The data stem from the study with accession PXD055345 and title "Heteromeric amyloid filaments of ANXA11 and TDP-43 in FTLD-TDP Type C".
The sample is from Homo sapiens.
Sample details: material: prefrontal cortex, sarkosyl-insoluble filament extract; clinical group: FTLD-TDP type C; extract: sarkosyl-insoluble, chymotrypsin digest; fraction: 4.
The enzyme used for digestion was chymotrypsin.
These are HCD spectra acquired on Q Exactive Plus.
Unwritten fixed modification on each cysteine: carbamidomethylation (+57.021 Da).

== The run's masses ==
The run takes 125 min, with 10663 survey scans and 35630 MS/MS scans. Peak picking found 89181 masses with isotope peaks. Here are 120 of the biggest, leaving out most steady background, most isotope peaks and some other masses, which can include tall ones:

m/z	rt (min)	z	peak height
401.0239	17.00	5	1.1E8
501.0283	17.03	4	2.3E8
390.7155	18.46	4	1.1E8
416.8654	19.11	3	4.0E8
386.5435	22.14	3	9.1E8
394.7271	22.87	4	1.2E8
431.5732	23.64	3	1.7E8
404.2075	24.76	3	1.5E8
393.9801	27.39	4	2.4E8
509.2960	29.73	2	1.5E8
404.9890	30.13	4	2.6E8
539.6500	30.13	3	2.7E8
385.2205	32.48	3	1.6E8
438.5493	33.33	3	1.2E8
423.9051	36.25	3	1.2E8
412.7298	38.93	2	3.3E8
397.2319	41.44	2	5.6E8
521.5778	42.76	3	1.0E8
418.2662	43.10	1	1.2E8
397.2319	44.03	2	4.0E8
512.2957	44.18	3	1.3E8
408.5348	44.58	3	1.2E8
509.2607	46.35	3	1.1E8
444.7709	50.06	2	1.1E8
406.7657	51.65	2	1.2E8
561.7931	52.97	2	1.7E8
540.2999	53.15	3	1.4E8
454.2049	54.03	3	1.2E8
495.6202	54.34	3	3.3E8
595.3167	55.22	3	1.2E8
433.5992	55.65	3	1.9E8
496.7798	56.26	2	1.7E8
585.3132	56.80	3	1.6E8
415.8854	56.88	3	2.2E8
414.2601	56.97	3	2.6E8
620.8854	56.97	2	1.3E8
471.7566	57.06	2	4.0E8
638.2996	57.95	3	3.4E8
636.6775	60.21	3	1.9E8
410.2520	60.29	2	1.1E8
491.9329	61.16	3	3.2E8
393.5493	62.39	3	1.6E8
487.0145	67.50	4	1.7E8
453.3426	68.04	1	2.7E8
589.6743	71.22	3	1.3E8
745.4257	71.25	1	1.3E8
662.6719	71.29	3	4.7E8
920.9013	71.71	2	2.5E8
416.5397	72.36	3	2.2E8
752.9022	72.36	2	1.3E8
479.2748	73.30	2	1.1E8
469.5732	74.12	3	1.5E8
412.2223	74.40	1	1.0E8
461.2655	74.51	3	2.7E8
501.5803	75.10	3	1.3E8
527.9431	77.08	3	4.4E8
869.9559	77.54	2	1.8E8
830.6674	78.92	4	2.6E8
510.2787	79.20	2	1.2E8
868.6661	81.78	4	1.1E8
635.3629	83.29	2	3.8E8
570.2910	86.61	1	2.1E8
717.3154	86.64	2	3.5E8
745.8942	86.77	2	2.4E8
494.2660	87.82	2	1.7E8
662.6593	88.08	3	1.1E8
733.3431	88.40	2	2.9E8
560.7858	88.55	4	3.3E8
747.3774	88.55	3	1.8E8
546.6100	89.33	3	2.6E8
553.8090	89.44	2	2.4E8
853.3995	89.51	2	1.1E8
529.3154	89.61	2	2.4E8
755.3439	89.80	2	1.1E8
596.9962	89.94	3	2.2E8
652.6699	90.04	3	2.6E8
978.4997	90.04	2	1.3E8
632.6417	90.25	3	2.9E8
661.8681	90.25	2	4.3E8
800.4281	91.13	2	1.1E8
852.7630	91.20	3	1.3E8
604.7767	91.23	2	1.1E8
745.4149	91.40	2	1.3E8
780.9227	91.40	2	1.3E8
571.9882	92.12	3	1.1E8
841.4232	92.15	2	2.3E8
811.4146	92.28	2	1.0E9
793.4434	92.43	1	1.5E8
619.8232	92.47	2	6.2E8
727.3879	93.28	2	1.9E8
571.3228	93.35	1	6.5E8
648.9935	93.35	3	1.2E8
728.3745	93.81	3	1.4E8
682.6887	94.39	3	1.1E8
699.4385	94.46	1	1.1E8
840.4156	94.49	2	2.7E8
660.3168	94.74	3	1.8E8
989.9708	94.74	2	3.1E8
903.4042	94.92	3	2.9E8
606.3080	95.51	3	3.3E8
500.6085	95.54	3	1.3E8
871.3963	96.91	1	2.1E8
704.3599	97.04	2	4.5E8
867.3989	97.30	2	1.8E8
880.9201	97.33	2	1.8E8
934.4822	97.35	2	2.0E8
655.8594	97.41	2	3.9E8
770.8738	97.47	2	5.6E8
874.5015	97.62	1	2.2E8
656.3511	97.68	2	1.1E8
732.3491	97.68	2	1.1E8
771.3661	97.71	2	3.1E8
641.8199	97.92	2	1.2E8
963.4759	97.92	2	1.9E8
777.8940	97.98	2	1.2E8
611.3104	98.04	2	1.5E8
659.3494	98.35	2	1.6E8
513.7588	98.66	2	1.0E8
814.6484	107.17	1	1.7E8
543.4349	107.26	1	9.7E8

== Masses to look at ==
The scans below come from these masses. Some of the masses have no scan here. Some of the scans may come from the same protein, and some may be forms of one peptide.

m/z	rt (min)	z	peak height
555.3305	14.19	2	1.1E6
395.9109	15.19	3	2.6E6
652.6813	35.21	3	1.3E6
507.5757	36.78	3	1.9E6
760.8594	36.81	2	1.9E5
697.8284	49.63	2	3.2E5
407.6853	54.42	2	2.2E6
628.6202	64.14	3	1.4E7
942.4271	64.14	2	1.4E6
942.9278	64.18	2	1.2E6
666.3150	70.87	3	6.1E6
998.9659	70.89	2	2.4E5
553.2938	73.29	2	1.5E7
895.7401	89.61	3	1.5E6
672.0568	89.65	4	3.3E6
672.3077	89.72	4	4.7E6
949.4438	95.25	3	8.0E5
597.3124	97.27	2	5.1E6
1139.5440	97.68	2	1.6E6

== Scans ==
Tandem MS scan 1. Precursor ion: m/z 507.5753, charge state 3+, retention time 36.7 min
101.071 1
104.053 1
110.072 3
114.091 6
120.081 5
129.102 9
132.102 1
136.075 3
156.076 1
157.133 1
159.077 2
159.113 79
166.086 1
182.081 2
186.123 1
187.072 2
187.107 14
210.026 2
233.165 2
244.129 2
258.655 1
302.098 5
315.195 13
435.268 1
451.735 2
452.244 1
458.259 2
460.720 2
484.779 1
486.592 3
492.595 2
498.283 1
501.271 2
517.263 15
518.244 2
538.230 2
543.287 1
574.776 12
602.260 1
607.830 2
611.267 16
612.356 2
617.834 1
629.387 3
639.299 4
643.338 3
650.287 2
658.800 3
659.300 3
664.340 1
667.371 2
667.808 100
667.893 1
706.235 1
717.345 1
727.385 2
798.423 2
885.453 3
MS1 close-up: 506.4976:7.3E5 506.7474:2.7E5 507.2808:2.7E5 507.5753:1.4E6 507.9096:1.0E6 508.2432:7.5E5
Peak assignments: 132.102 y_1 +L | 629.387 y_5 | 315.195 y_5++ | 517.263 y_9++ | 574.776 y_10++ +D | 639.299 y_11++ +E | 667.808 y_12++ +G | 717.345 y_13++ +V | 187.107 b_2 +SV | 244.129 b_3 +G | 114.091 y_1-H2O | 612.356 y_5-NH3 | 727.385 y_6-NH3 | 798.423 y_7-NH3 | 885.453 y_8-NH3 | 658.800 y_12-H2O++ | 659.300 y_12-NH3++ | 159.113 a_2 | 159.077 internal-SA | 187.072 internal-GE | 302.098 internal-GED | 101.071 immonium Q | 104.053 immonium M
Assignment: SVGEDMSADGRRQL (very high, 99%)
Protein: Phosphatidylserine lipase ABHD16A (ABHD16A, O95870)

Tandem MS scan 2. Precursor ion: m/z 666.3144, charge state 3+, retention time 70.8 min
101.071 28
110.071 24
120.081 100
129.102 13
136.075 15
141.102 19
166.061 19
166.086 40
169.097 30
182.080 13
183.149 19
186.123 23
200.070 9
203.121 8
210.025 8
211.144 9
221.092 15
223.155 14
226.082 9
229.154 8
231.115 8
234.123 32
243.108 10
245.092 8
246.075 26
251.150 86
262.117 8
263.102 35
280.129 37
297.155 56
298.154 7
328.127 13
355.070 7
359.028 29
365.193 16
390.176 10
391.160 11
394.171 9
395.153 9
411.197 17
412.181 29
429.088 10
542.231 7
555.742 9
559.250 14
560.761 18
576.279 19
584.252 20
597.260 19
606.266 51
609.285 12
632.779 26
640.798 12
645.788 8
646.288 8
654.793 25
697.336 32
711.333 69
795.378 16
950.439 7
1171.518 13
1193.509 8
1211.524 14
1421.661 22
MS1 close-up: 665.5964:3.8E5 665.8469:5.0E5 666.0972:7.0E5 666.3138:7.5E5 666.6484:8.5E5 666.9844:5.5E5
Peak assignments: 166.086 y_1 +F | 280.129 y_2 +N | 576.279 y_5 +PAQ | 251.150 b_2 +LH | 365.193 b_3 +N | 950.439 b_8 | 555.742 b_9++ +C | 1211.524 b_10 +T | 606.266 b_10++ | 654.793 b_11++ +P | 1421.661 b_12 +L | 711.333 b_12++ | 795.378 b_14++ +PA | 262.117 y_2-H2O | 263.102 y_2-NH3 | 390.176 y_3-H2O | 391.160 y_3-NH3 | 559.250 y_5-NH3 | 1193.509 b_10-H2O | 597.260 b_10-H2O++ | 645.788 b_11-H2O++ | 223.155 a_2 | 141.102 internal-PA-CO | 169.097 internal-PA | 183.149 internal-PL-CO | 211.144 internal-PL | 243.108 internal-QN | 297.155 internal-PAQ | 411.197 internal-PAQN | 101.071 immonium Q | 110.071 immonium H | 120.081 immonium F | 646.288 b_11-H2O++ iso1
Assignment: LHNFEATHCTPLPAQNF (very high, 99%)
Protein: Phosphatidylserine lipase ABHD16A (ABHD16A, O95870)

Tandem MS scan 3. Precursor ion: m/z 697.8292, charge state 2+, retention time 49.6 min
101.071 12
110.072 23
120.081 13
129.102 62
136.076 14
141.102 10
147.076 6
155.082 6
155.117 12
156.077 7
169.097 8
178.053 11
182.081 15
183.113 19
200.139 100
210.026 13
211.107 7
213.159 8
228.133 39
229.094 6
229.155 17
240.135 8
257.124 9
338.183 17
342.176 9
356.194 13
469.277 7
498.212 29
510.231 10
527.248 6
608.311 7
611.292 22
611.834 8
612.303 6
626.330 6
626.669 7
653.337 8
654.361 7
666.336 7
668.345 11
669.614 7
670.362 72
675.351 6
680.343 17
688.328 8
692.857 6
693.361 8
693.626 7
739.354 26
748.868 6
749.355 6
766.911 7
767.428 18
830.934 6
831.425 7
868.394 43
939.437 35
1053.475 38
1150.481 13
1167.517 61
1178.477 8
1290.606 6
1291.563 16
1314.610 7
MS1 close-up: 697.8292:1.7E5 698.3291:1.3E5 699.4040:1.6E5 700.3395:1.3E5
Peak assignments: 182.081 y_1 +Y | 338.183 y_2 +R | 498.212 y_3 +C | 611.292 y_4 +L | 739.354 y_5 +Q | 868.394 y_6 +E | 939.437 y_7 +A | 1053.475 y_8 +N | 1167.517 y_9 +N | 228.133 b_2 +NL | 342.176 b_3 +N | 1150.481 y_9-NH3 | 211.107 b_2-NH3 | 510.231 b_5-NH3 | 200.139 a_2 | 229.094 internal-NN | 101.071 immonium Q | 136.076 immonium Y
Assignment: NLNNAEQLCRY (very high, 99%)
Protein: Phosphatidylserine lipase ABHD16A (ABHD16A, O95870)

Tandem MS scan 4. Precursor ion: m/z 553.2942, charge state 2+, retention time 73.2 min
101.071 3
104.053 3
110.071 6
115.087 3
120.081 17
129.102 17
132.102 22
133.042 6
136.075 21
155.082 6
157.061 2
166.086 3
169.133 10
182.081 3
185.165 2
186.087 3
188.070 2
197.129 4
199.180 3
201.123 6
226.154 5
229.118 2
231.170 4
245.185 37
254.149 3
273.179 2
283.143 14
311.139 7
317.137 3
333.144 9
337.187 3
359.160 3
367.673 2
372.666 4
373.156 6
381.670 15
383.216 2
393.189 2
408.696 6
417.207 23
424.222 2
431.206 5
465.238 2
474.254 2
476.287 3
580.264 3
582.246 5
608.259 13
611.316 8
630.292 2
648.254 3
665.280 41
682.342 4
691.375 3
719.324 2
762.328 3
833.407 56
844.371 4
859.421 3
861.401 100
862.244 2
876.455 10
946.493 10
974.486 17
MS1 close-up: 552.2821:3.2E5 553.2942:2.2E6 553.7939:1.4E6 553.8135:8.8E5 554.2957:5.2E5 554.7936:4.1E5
Peak assignments: 132.102 y_1 +L | 245.185 y_2 +L | 317.137 b_2 +CR | 608.259 b_4 +YQ | 665.280 b_5 +G | 333.144 b_5++ | 762.328 b_6 +P | 381.670 b_6++ | 861.401 b_7 +V | 431.206 b_7++ | 974.486 b_8 +L | 648.254 b_5-NH3 | 372.666 b_6-H2O++ | 373.156 b_6-NH3++ | 844.371 b_7-NH3 | 133.042 a_1 | 580.264 a_4 | 833.407 a_7 | 946.493 a_8 | 155.082 internal-GP | 169.133 internal-PV-CO | 186.087 internal-QG | 197.129 internal-PV | 254.149 internal-GPV | 101.071 immonium Q | 136.075 immonium Y
Assignment: CRYQGPVLL (very high, 99%)
Protein: Phosphatidylserine lipase ABHD16A (ABHD16A, O95870)

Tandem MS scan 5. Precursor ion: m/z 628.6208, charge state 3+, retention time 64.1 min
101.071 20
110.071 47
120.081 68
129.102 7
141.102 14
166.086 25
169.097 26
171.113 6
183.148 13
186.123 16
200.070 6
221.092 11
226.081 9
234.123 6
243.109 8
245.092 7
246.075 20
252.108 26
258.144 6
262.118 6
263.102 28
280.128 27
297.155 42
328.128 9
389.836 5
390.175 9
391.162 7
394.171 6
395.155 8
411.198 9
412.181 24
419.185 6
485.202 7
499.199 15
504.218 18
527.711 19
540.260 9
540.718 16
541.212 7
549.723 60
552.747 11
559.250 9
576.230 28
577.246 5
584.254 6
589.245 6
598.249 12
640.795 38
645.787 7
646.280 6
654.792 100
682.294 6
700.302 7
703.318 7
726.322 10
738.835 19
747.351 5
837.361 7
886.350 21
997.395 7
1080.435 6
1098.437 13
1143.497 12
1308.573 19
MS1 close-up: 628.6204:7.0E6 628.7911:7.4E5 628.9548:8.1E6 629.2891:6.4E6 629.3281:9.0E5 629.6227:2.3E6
Against scan 2, the neutral mass is about 113.08 Da lighter. Recurring here: scan 2's y_1 and y_2. Shifted by that mass, divided by the ion's charge: scan 2's b_3 to 252.108 (b_2 here), b_8 to 837.361 (b_7 here), b_9++ to 499.199 (b_8++ here), b_10 to 1098.437 (b_9 here), b_10++ to 549.723 (b_9++ here).
Peak assignments: 166.086 y_1 +F | 280.128 y_2 +N | 252.108 b_2 +HN | 700.302 b_6 | 837.361 b_7 +H | 419.185 b_7++ | 997.395 b_8 +C | 499.199 b_8++ | 1098.437 b_9 +T | 549.723 b_9++ | 598.249 b_10++ +P | 1308.573 b_11 +L | 654.792 b_11++ | 703.318 b_12++ +P | 738.835 b_13++ +A | 262.118 y_2-H2O | 263.102 y_2-NH3 | 390.175 y_3-H2O | 391.162 y_3-NH3 | 559.250 y_5-NH3 | 682.294 b_6-H2O | 1080.435 b_9-H2O | 540.718 b_9-H2O++ | 541.212 b_9-NH3++ | 589.245 b_10-H2O++ | 645.787 b_11-H2O++ | 646.280 b_11-NH3++ | 141.102 internal-PA-CO | 169.097 internal-PA | 243.109 internal-QN | 297.155 internal-PAQ | 411.198 internal-PAQN | 101.071 immonium Q | 110.071 immonium H | 120.081 immonium F
Assignment: HNFEATHCTPLPAQNF (very high, 99%)
Protein: Phosphatidylserine lipase ABHD16A (ABHD16A, O95870)

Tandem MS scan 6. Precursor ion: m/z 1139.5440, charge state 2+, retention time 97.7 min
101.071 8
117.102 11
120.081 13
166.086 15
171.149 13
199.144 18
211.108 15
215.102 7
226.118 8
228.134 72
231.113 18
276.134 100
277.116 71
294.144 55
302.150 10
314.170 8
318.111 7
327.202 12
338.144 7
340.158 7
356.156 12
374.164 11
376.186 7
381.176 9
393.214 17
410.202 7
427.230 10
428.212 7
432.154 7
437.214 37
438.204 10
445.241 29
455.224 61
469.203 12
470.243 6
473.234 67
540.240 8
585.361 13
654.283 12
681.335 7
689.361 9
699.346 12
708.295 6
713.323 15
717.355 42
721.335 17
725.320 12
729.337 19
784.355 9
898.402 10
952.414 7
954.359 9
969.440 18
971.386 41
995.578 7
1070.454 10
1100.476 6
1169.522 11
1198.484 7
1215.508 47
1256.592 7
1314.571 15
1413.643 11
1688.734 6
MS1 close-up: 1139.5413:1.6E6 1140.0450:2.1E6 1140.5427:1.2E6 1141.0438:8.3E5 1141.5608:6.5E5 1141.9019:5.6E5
Peak assignments: 166.086 y_1 +F | 294.144 y_2 +Q | 393.214 y_3 +V | 374.164 b_5 | 473.234 b_6 +V | 717.355 b_8 +PF | 1256.592 b_13 | 276.134 y_2-H2O | 277.116 y_2-NH3 | 376.186 y_3-NH3 | 356.156 b_5-H2O | 455.224 b_6-H2O | 699.346 b_8-H2O | 101.071 a_2 | 445.241 a_6 | 689.361 a_8 | 314.170 internal-DVV | 318.111 internal-AMD | 327.202 internal-VVQ | 340.158 internal-PQN | 432.154 internal-NAMD | 469.203 internal-PQNE | 540.240 internal-PQNEA | 654.283 internal-PQNEAN | 713.323 internal-PFPQNE | 120.081 immonium F
Assignment: AGSTGVPFPQNEANAMDVVVQF (high, 90%)
Protein: Phosphatidylserine lipase ABHD16A (ABHD16A, O95870)

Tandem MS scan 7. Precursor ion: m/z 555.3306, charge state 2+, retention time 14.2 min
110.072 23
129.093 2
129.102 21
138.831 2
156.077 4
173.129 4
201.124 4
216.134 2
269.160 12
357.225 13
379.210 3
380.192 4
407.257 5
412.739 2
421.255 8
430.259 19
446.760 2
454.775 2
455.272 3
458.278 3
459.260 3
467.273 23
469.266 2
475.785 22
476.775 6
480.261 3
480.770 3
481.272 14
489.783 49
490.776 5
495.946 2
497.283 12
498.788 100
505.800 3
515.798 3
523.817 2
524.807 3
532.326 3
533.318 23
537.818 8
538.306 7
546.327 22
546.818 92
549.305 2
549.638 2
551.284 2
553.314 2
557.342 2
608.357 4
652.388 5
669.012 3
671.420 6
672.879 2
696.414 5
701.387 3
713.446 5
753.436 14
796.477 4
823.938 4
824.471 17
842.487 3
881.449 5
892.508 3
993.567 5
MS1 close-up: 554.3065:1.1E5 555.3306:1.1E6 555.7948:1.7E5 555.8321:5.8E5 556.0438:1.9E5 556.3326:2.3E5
Peak assignments: 269.160 y_2 +HL | 553.314 y_4 +RQ | 652.388 y_5 +V | 753.436 y_6 +T | 455.272 y_7++ +R | 505.800 y_8++ +T | 201.124 b_2 +VT | 357.225 b_3 +R | 458.278 b_4 +T | 557.342 b_5 +V | 713.446 b_6 +R | 421.255 b_7++ +Q | 489.783 b_8++ +H | 379.210 y_3-H2O | 380.192 y_3-NH3 | 892.508 y_7-NH3 | 446.760 y_7-NH3++ | 993.567 y_8-NH3 | 497.283 y_8-NH3++ | 696.414 b_6-NH3 | 824.471 b_7-NH3 | 412.739 b_7-NH3++ | 481.272 b_8-NH3++ | 173.129 a_2 | 546.327 p-H2O++ | 546.818 p-NH3++ | 110.072 immonium H
Assignment: VTRTVRQHL (very high, 99%)
Protein: Phosphatidylserine lipase ABHD16A (ABHD16A, O95870)

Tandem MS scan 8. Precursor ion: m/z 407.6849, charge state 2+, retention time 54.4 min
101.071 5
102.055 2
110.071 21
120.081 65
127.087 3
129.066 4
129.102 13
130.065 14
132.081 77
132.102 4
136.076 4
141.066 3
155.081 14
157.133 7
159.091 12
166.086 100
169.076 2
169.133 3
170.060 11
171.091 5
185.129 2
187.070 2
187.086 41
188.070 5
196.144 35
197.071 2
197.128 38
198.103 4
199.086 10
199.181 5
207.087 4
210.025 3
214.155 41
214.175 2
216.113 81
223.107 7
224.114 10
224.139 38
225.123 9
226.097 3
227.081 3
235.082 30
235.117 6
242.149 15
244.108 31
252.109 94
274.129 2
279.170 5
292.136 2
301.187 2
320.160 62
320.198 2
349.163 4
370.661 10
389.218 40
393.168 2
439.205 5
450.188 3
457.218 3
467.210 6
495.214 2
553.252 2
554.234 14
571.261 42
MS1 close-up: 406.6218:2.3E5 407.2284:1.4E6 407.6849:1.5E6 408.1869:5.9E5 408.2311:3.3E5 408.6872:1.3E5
Peak assignments: 166.086 y_1 +F | 223.107 y_2 +G | 320.160 y_3 +P | 457.218 y_4 +H | 571.261 y_5 +N | 244.108 b_2 +GW | 495.214 b_4 +NH | 439.205 y_4-H2O | 554.234 y_5-NH3 | 370.661 y_6-NH3++ | 226.097 b_2-H2O | 216.113 a_2 | 127.087 internal-PG-CO | 155.081 internal-PG | 224.114 internal-NH-CO | 235.117 internal-HP | 252.109 internal-NH | 349.163 internal-NHP | 110.071 immonium H | 120.081 immonium F | 159.091 immonium W
Assignment: GWNHPGF (very high, 99%)
Protein: Phosphatidylserine lipase ABHD16A (ABHD16A, O95870) (or a close relative)

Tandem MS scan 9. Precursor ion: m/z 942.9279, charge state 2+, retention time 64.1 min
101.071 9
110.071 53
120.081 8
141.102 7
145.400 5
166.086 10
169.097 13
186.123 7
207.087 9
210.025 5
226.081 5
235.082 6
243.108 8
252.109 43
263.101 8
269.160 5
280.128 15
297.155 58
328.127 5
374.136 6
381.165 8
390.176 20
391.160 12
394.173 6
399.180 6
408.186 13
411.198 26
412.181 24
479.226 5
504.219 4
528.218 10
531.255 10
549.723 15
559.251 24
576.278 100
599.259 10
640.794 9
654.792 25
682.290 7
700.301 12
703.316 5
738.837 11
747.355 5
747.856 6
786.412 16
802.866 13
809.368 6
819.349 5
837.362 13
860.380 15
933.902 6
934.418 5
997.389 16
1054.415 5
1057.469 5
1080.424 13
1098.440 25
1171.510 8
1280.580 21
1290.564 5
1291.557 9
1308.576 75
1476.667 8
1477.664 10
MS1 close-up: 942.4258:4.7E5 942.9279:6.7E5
Peak assignments: 166.086 y_1 +F | 280.128 y_2 +N | 408.186 y_3 +Q | 479.226 y_4 +A | 576.278 y_5 +P | 786.412 y_7 +PL | 252.109 b_2 +HN | 399.180 b_3 +F | 528.218 b_4 +E | 599.259 b_5 +A | 700.301 b_6 +T | 837.362 b_7 +H | 997.389 b_8 +C | 1098.440 b_9 +T | 549.723 b_9++ | 1308.576 b_11 +PL | 654.792 b_11++ | 703.316 b_12++ +P | 1476.667 b_13 +A | 738.837 b_13++ | 802.866 b_14++ +Q | 263.101 y_2-NH3 | 390.176 y_3-H2O | 391.160 y_3-NH3 | 559.251 y_5-NH3 | 235.082 b_2-NH3 | 381.165 b_3-H2O | 682.290 b_6-H2O | 819.349 b_7-H2O | 1080.424 b_9-H2O | 1290.564 b_11-H2O | 1291.557 b_11-NH3 | 809.368 a_7 | 1280.580 a_11 | 141.102 internal-PA-CO | 169.097 internal-PA | 243.108 internal-QN | 297.155 internal-PAQ | 411.198 internal-PAQN | 101.071 immonium Q | 110.071 immonium H | 120.081 immonium F | 1477.664 b_13 iso1
Assignment: HNFEATHCTPLPAQNF at M+1 (very high, 99%)
Protein: Phosphatidylserine lipase ABHD16A (ABHD16A, O95870)

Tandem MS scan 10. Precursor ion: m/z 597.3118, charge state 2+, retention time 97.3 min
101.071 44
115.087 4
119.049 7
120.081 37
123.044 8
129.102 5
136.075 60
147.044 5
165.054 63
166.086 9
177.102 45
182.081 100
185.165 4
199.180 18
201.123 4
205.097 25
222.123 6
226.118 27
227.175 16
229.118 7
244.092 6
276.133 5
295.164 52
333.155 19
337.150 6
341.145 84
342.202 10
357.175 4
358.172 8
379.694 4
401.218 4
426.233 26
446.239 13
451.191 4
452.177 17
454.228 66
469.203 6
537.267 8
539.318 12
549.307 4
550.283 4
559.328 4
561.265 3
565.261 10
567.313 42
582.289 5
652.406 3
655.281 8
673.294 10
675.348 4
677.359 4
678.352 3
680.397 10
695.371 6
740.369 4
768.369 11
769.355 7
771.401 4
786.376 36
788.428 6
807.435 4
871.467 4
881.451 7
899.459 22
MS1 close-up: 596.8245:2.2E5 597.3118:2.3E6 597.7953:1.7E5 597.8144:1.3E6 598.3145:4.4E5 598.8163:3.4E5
Peak assignments: 182.081 y_1 +Y | 295.164 y_2 +I | 205.097 b_2 +GF | 333.155 b_3 +Q | 673.294 b_6 +PQD | 786.376 b_7 +I | 899.459 b_8 +I | 655.281 b_6-H2O | 768.369 b_7-H2O | 769.355 b_7-NH3 | 881.451 b_8-H2O | 177.102 a_2 | 871.467 a_8 | 199.180 internal-II-CO | 201.123 internal-DI-CO | 226.118 internal-QP | 227.175 internal-II | 229.118 internal-DI | 244.092 internal-QD | 276.133 internal-FQ | 341.145 internal-PQD | 342.202 internal-DII | 357.175 internal-QDI | 454.228 internal-PQDI | 469.203 internal-QPQD | 567.313 internal-PQDII | 680.397 internal-PQDIII | 101.071 immonium Q | 120.081 immonium F | 136.075 immonium Y
Assignment: GFQPQDIIIY (very high, 99%)
Protein: Phosphatidylserine lipase ABHD16A (ABHD16A, O95870)

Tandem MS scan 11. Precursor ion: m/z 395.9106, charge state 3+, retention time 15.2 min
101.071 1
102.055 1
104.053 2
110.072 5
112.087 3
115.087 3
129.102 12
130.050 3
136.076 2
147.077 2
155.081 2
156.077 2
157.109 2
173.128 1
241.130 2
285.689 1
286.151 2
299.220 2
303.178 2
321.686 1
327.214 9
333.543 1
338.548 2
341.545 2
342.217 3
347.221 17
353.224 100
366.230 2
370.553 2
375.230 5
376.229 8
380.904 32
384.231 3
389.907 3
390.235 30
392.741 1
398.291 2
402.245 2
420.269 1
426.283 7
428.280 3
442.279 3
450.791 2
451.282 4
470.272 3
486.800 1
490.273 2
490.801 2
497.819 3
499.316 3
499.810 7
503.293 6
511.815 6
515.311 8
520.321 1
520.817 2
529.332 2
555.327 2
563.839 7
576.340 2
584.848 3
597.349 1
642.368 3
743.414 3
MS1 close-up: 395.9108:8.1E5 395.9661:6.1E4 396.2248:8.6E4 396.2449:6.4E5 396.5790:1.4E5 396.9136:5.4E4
Peak assignments: 147.077 y_1 +Q | 303.178 y_2 +R | 402.245 y_3 +V | 503.293 y_4 +T | 486.800 y_8++ | 515.311 y_9++ +G | 327.214 b_3 +RGL | 426.283 b_4 +V | 342.217 b_6++ +TR | 392.741 b_7++ +T | 442.279 b_8++ +V | 520.321 b_9++ +R | 130.050 y_1-NH3 | 286.151 y_2-NH3 | 642.368 y_5-NH3 | 321.686 y_5-NH3++ | 743.414 y_6-NH3 | 384.231 b_7-NH3++ | 511.815 b_9-NH3++ | 299.220 a_3 | 389.907 p-H2O+++ | 390.235 p-NH3+++ | 101.071 immonium Q | 112.087 immonium R-NH3 | 520.817 b_9++ iso1
Assignment: RGLVTRTVRQ (very high, 99%)
Protein: Phosphatidylserine lipase ABHD16A (ABHD16A, O95870)

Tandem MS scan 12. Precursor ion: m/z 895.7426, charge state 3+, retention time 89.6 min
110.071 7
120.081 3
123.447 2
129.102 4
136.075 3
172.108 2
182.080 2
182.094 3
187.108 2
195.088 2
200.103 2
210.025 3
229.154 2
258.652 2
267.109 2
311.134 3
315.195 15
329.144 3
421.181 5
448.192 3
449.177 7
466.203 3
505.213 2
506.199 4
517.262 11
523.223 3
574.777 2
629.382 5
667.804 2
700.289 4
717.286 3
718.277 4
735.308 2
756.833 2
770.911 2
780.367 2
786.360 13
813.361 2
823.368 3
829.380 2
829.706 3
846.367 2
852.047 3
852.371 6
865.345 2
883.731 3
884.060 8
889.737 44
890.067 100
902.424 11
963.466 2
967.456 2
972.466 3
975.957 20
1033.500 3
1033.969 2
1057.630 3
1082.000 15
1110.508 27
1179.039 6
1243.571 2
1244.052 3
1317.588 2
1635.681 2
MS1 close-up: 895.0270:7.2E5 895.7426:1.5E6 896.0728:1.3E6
Against scan 1, this peptide measures about 1164.50 Da heavier. The peaks in common include that scan's y_5, y_5++, y_9++, y_10++ and y_12++.
Peak assignments: 629.382 y_5 | 315.195 y_5++ | 517.262 y_9++ | 574.777 y_10++ +D | 667.804 y_12++ +GE | 902.424 y_16++ | 975.957 y_17++ +F | 1082.000 y_19++ +PD | 1110.508 y_20++ +G | 1179.039 y_21++ +H | 786.360 y_21+++ | 1243.571 y_22++ +E | 829.380 y_22+++ | 200.103 b_2 +QA | 329.144 b_3 +E | 466.203 b_4 +H | 523.223 b_5 +G | 735.308 b_7 +PD | 1317.588 y_12-NH3 | 182.094 b_2-H2O | 311.134 b_3-H2O | 448.192 b_4-H2O | 449.177 b_4-NH3 | 505.213 b_5-H2O | 506.199 b_5-NH3 | 717.286 b_7-H2O | 718.277 b_7-NH3 | 865.345 b_8-NH3 | 1635.681 b_15-NH3 | 172.108 a_2 | 889.737 p-H2O+++ | 890.067 p-NH3+++ | 187.108 internal-SV | 195.088 internal-HG | 267.109 internal-EH | 421.181 internal-EHGP | 110.071 immonium H | 120.081 immonium F
Assignment: QAEHGPDFPWSVGEDMSADGRRQL (high, 90%)
Protein: Phosphatidylserine lipase ABHD16A (ABHD16A, O95870)

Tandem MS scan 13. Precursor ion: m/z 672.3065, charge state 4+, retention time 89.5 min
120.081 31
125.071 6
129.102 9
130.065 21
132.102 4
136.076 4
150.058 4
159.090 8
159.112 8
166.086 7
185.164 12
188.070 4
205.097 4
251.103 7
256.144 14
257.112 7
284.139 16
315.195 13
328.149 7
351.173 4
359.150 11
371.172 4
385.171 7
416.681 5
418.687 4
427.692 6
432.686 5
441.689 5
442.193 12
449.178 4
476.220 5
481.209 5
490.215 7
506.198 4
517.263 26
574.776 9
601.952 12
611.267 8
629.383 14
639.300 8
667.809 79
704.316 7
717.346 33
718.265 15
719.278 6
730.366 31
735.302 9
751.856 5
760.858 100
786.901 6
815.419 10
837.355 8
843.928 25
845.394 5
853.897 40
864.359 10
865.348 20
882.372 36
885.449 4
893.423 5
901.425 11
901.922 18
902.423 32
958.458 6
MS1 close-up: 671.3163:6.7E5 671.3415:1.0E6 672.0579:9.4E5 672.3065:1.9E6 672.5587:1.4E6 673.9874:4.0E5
Peak assignments: 132.102 y_1 +L | 629.383 y_5 | 315.195 y_5++ | 517.263 y_9++ | 574.776 y_10++ +D | 639.300 y_11++ +E | 667.809 y_12++ +G | 717.346 y_13++ +V | 760.858 y_14++ +S | 853.897 y_15++ +W | 902.423 y_16++ +P | 601.952 y_16+++ | 735.302 b_7 | 882.372 b_8 +F | 441.689 b_8++ | 490.215 b_9++ +P | 885.449 y_8-NH3 | 751.856 y_14-H2O++ | 893.423 y_16-H2O++ | 449.178 b_4-NH3 | 506.198 b_5-NH3 | 359.150 b_7-H2O++ | 864.359 b_8-H2O | 865.348 b_8-NH3 | 432.686 b_8-H2O++ | 481.209 b_9-H2O++ | 256.144 internal-PW-CO | 284.139 internal-PW | 371.172 internal-PWS | 120.081 immonium F | 159.090 immonium W | 442.193 b_8++ iso1
Assignment: QAEHGPDFPWSVGEDMSADGRRQL at M+1 (high, 90%)
Protein: Phosphatidylserine lipase ABHD16A (ABHD16A, O95870)

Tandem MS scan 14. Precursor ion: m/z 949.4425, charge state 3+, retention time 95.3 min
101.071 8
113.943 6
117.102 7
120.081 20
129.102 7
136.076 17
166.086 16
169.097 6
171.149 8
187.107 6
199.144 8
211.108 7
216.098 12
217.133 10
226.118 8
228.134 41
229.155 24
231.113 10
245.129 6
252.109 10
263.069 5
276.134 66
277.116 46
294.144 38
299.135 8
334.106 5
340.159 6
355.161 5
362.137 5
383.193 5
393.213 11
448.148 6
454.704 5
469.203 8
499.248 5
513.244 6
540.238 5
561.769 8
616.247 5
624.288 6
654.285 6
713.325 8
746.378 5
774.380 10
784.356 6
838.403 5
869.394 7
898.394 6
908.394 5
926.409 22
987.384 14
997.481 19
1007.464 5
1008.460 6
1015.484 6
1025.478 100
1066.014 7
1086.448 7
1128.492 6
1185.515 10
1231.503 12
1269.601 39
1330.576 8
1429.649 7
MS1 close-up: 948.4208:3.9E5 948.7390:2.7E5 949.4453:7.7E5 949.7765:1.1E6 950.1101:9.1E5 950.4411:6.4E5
Compared with scan 6, this peptide measures about 568.23 Da heavier. The peaks in common include that scan's y_1, y_2 and y_3.
Peak assignments: 166.086 y_1 +F | 294.144 y_2 +Q | 393.213 y_3 +V | 252.109 b_2 +NH | 624.288 b_6 | 869.394 b_9 +GST | 926.409 b_10 +G | 1025.478 b_11 +V | 513.244 b_11++ | 561.769 b_12++ +P | 1269.601 b_13 +F | 1128.492 b_22++ | 276.134 y_2-H2O | 277.116 y_2-NH3 | 908.394 b_10-H2O | 454.704 b_10-H2O++ | 1007.464 b_11-H2O | 1008.460 b_11-NH3 | 997.481 a_11 | 171.149 internal-VV-CO | 199.144 internal-VV | 216.098 internal-AGS | 217.133 internal-PF-CO | 226.118 internal-PQ | 228.134 internal-VQ | 245.129 internal-PF | 263.069 internal-M[+15.9949]D | 334.106 internal-AM[+15.9949]D | 340.159 internal-PQN | 362.137 internal-M[+15.9949]DV | 448.148 internal-NAM[+15.9949]D | 469.203 internal-PQNE | 540.238 internal-PQNEA | 654.285 internal-PQNEAN | 713.325 internal-PFPQNE | 101.071 immonium Q | 120.081 immonium F
Assignment: NHPGFAGSTGVPFPQNEANAM[+15.9949]DVVVQF (high, 90%)
Protein: Phosphatidylserine lipase ABHD16A (ABHD16A, O95870)

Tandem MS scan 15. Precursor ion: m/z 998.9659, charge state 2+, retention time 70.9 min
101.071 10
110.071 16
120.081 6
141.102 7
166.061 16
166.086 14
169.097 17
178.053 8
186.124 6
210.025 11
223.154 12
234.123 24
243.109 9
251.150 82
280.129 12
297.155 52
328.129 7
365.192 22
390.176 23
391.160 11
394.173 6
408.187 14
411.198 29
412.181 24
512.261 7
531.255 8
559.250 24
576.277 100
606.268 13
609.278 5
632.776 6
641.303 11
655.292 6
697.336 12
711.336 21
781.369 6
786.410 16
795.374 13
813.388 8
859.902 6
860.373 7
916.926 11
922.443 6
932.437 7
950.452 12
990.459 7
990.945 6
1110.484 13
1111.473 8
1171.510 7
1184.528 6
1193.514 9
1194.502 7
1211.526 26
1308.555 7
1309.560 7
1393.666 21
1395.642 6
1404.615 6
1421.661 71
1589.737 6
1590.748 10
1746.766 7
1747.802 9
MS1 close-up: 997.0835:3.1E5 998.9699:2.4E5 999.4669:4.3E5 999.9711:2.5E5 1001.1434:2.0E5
Same neutral mass as scan 2, at another charge and at about the same time. Shared peaks include scan 2's b_10, b_10++, b_12, b_12++, b_14++, y_1, y_2 and y_5.
Peak assignments: 166.086 y_1 +F | 280.129 y_2 +N | 408.187 y_3 +Q | 576.277 y_5 +PA | 786.410 y_7 +PL | 1746.766 y_15 | 251.150 b_2 +LH | 365.192 b_3 +N | 512.261 b_4 +F | 641.303 b_5 +E | 813.388 b_7 +AT | 950.452 b_8 +H | 1110.484 b_9 +C | 1211.526 b_10 +T | 606.268 b_10++ | 1421.661 b_12 +PL | 711.336 b_12++ | 1589.737 b_14 +PA | 795.374 b_14++ | 390.176 y_3-H2O | 391.160 y_3-NH3 | 559.250 y_5-NH3 | 932.437 b_8-H2O | 1193.514 b_10-H2O | 1194.502 b_10-NH3 | 1404.615 b_12-NH3 | 223.154 a_2 | 1393.666 a_12 | 990.459 p-NH3++ | 141.102 internal-PA-CO | 169.097 internal-PA | 243.109 internal-QN | 297.155 internal-PAQ | 411.198 internal-PAQN | 101.071 immonium Q | 110.071 immonium H | 120.081 immonium F | 1590.748 b_14 iso1
Assignment: LHNFEATHCTPLPAQNF (very high, 99%)
Protein: Phosphatidylserine lipase ABHD16A (ABHD16A, O95870)

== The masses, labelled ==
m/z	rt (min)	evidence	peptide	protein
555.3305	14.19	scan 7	VTRTVRQHL	ABHD16A
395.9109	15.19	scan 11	RGLVTRTVRQ	ABHD16A
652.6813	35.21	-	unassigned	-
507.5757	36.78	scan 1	SVGEDMSADGRRQL	ABHD16A
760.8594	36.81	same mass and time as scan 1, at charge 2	SVGEDMSADGRRQL	ABHD16A
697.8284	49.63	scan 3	NLNNAEQLCRY	ABHD16A
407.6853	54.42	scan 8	GWNHPGF	ABHD16A (or a close relative)
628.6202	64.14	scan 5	HNFEATHCTPLPAQNF	ABHD16A
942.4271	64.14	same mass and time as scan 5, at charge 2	HNFEATHCTPLPAQNF	ABHD16A
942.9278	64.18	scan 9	HNFEATHCTPLPAQNF at M+1	ABHD16A
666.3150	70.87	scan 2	LHNFEATHCTPLPAQNF	ABHD16A
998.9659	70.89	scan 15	LHNFEATHCTPLPAQNF	ABHD16A
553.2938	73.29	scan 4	CRYQGPVLL	ABHD16A
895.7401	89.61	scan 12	QAEHGPDFPWSVGEDMSADGRRQL	ABHD16A
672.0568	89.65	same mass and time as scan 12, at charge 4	QAEHGPDFPWSVGEDMSADGRRQL	ABHD16A
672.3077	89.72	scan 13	QAEHGPDFPWSVGEDMSADGRRQL at M+1	ABHD16A
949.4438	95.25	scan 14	NHPGFAGSTGVPFPQNEANAM[+15.9949]DVVVQF	ABHD16A
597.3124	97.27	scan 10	GFQPQDIIIY	ABHD16A
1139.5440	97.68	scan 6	AGSTGVPFPQNEANAMDVVVQF	ABHD16A

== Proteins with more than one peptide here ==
- Scans 1, 2, 3, 4, 5, 6, 7, 8, 9, 10, 11, 12, 13, 14 and 15: 12 peptides of Phosphatidylserine lipase ABHD16A (ABHD16A, O95870). These scans cover residues 309-337, 343-352, 396-424, 504-527 and 536-552 of its 558 residues. 1 of the peptides could also come from a close relative.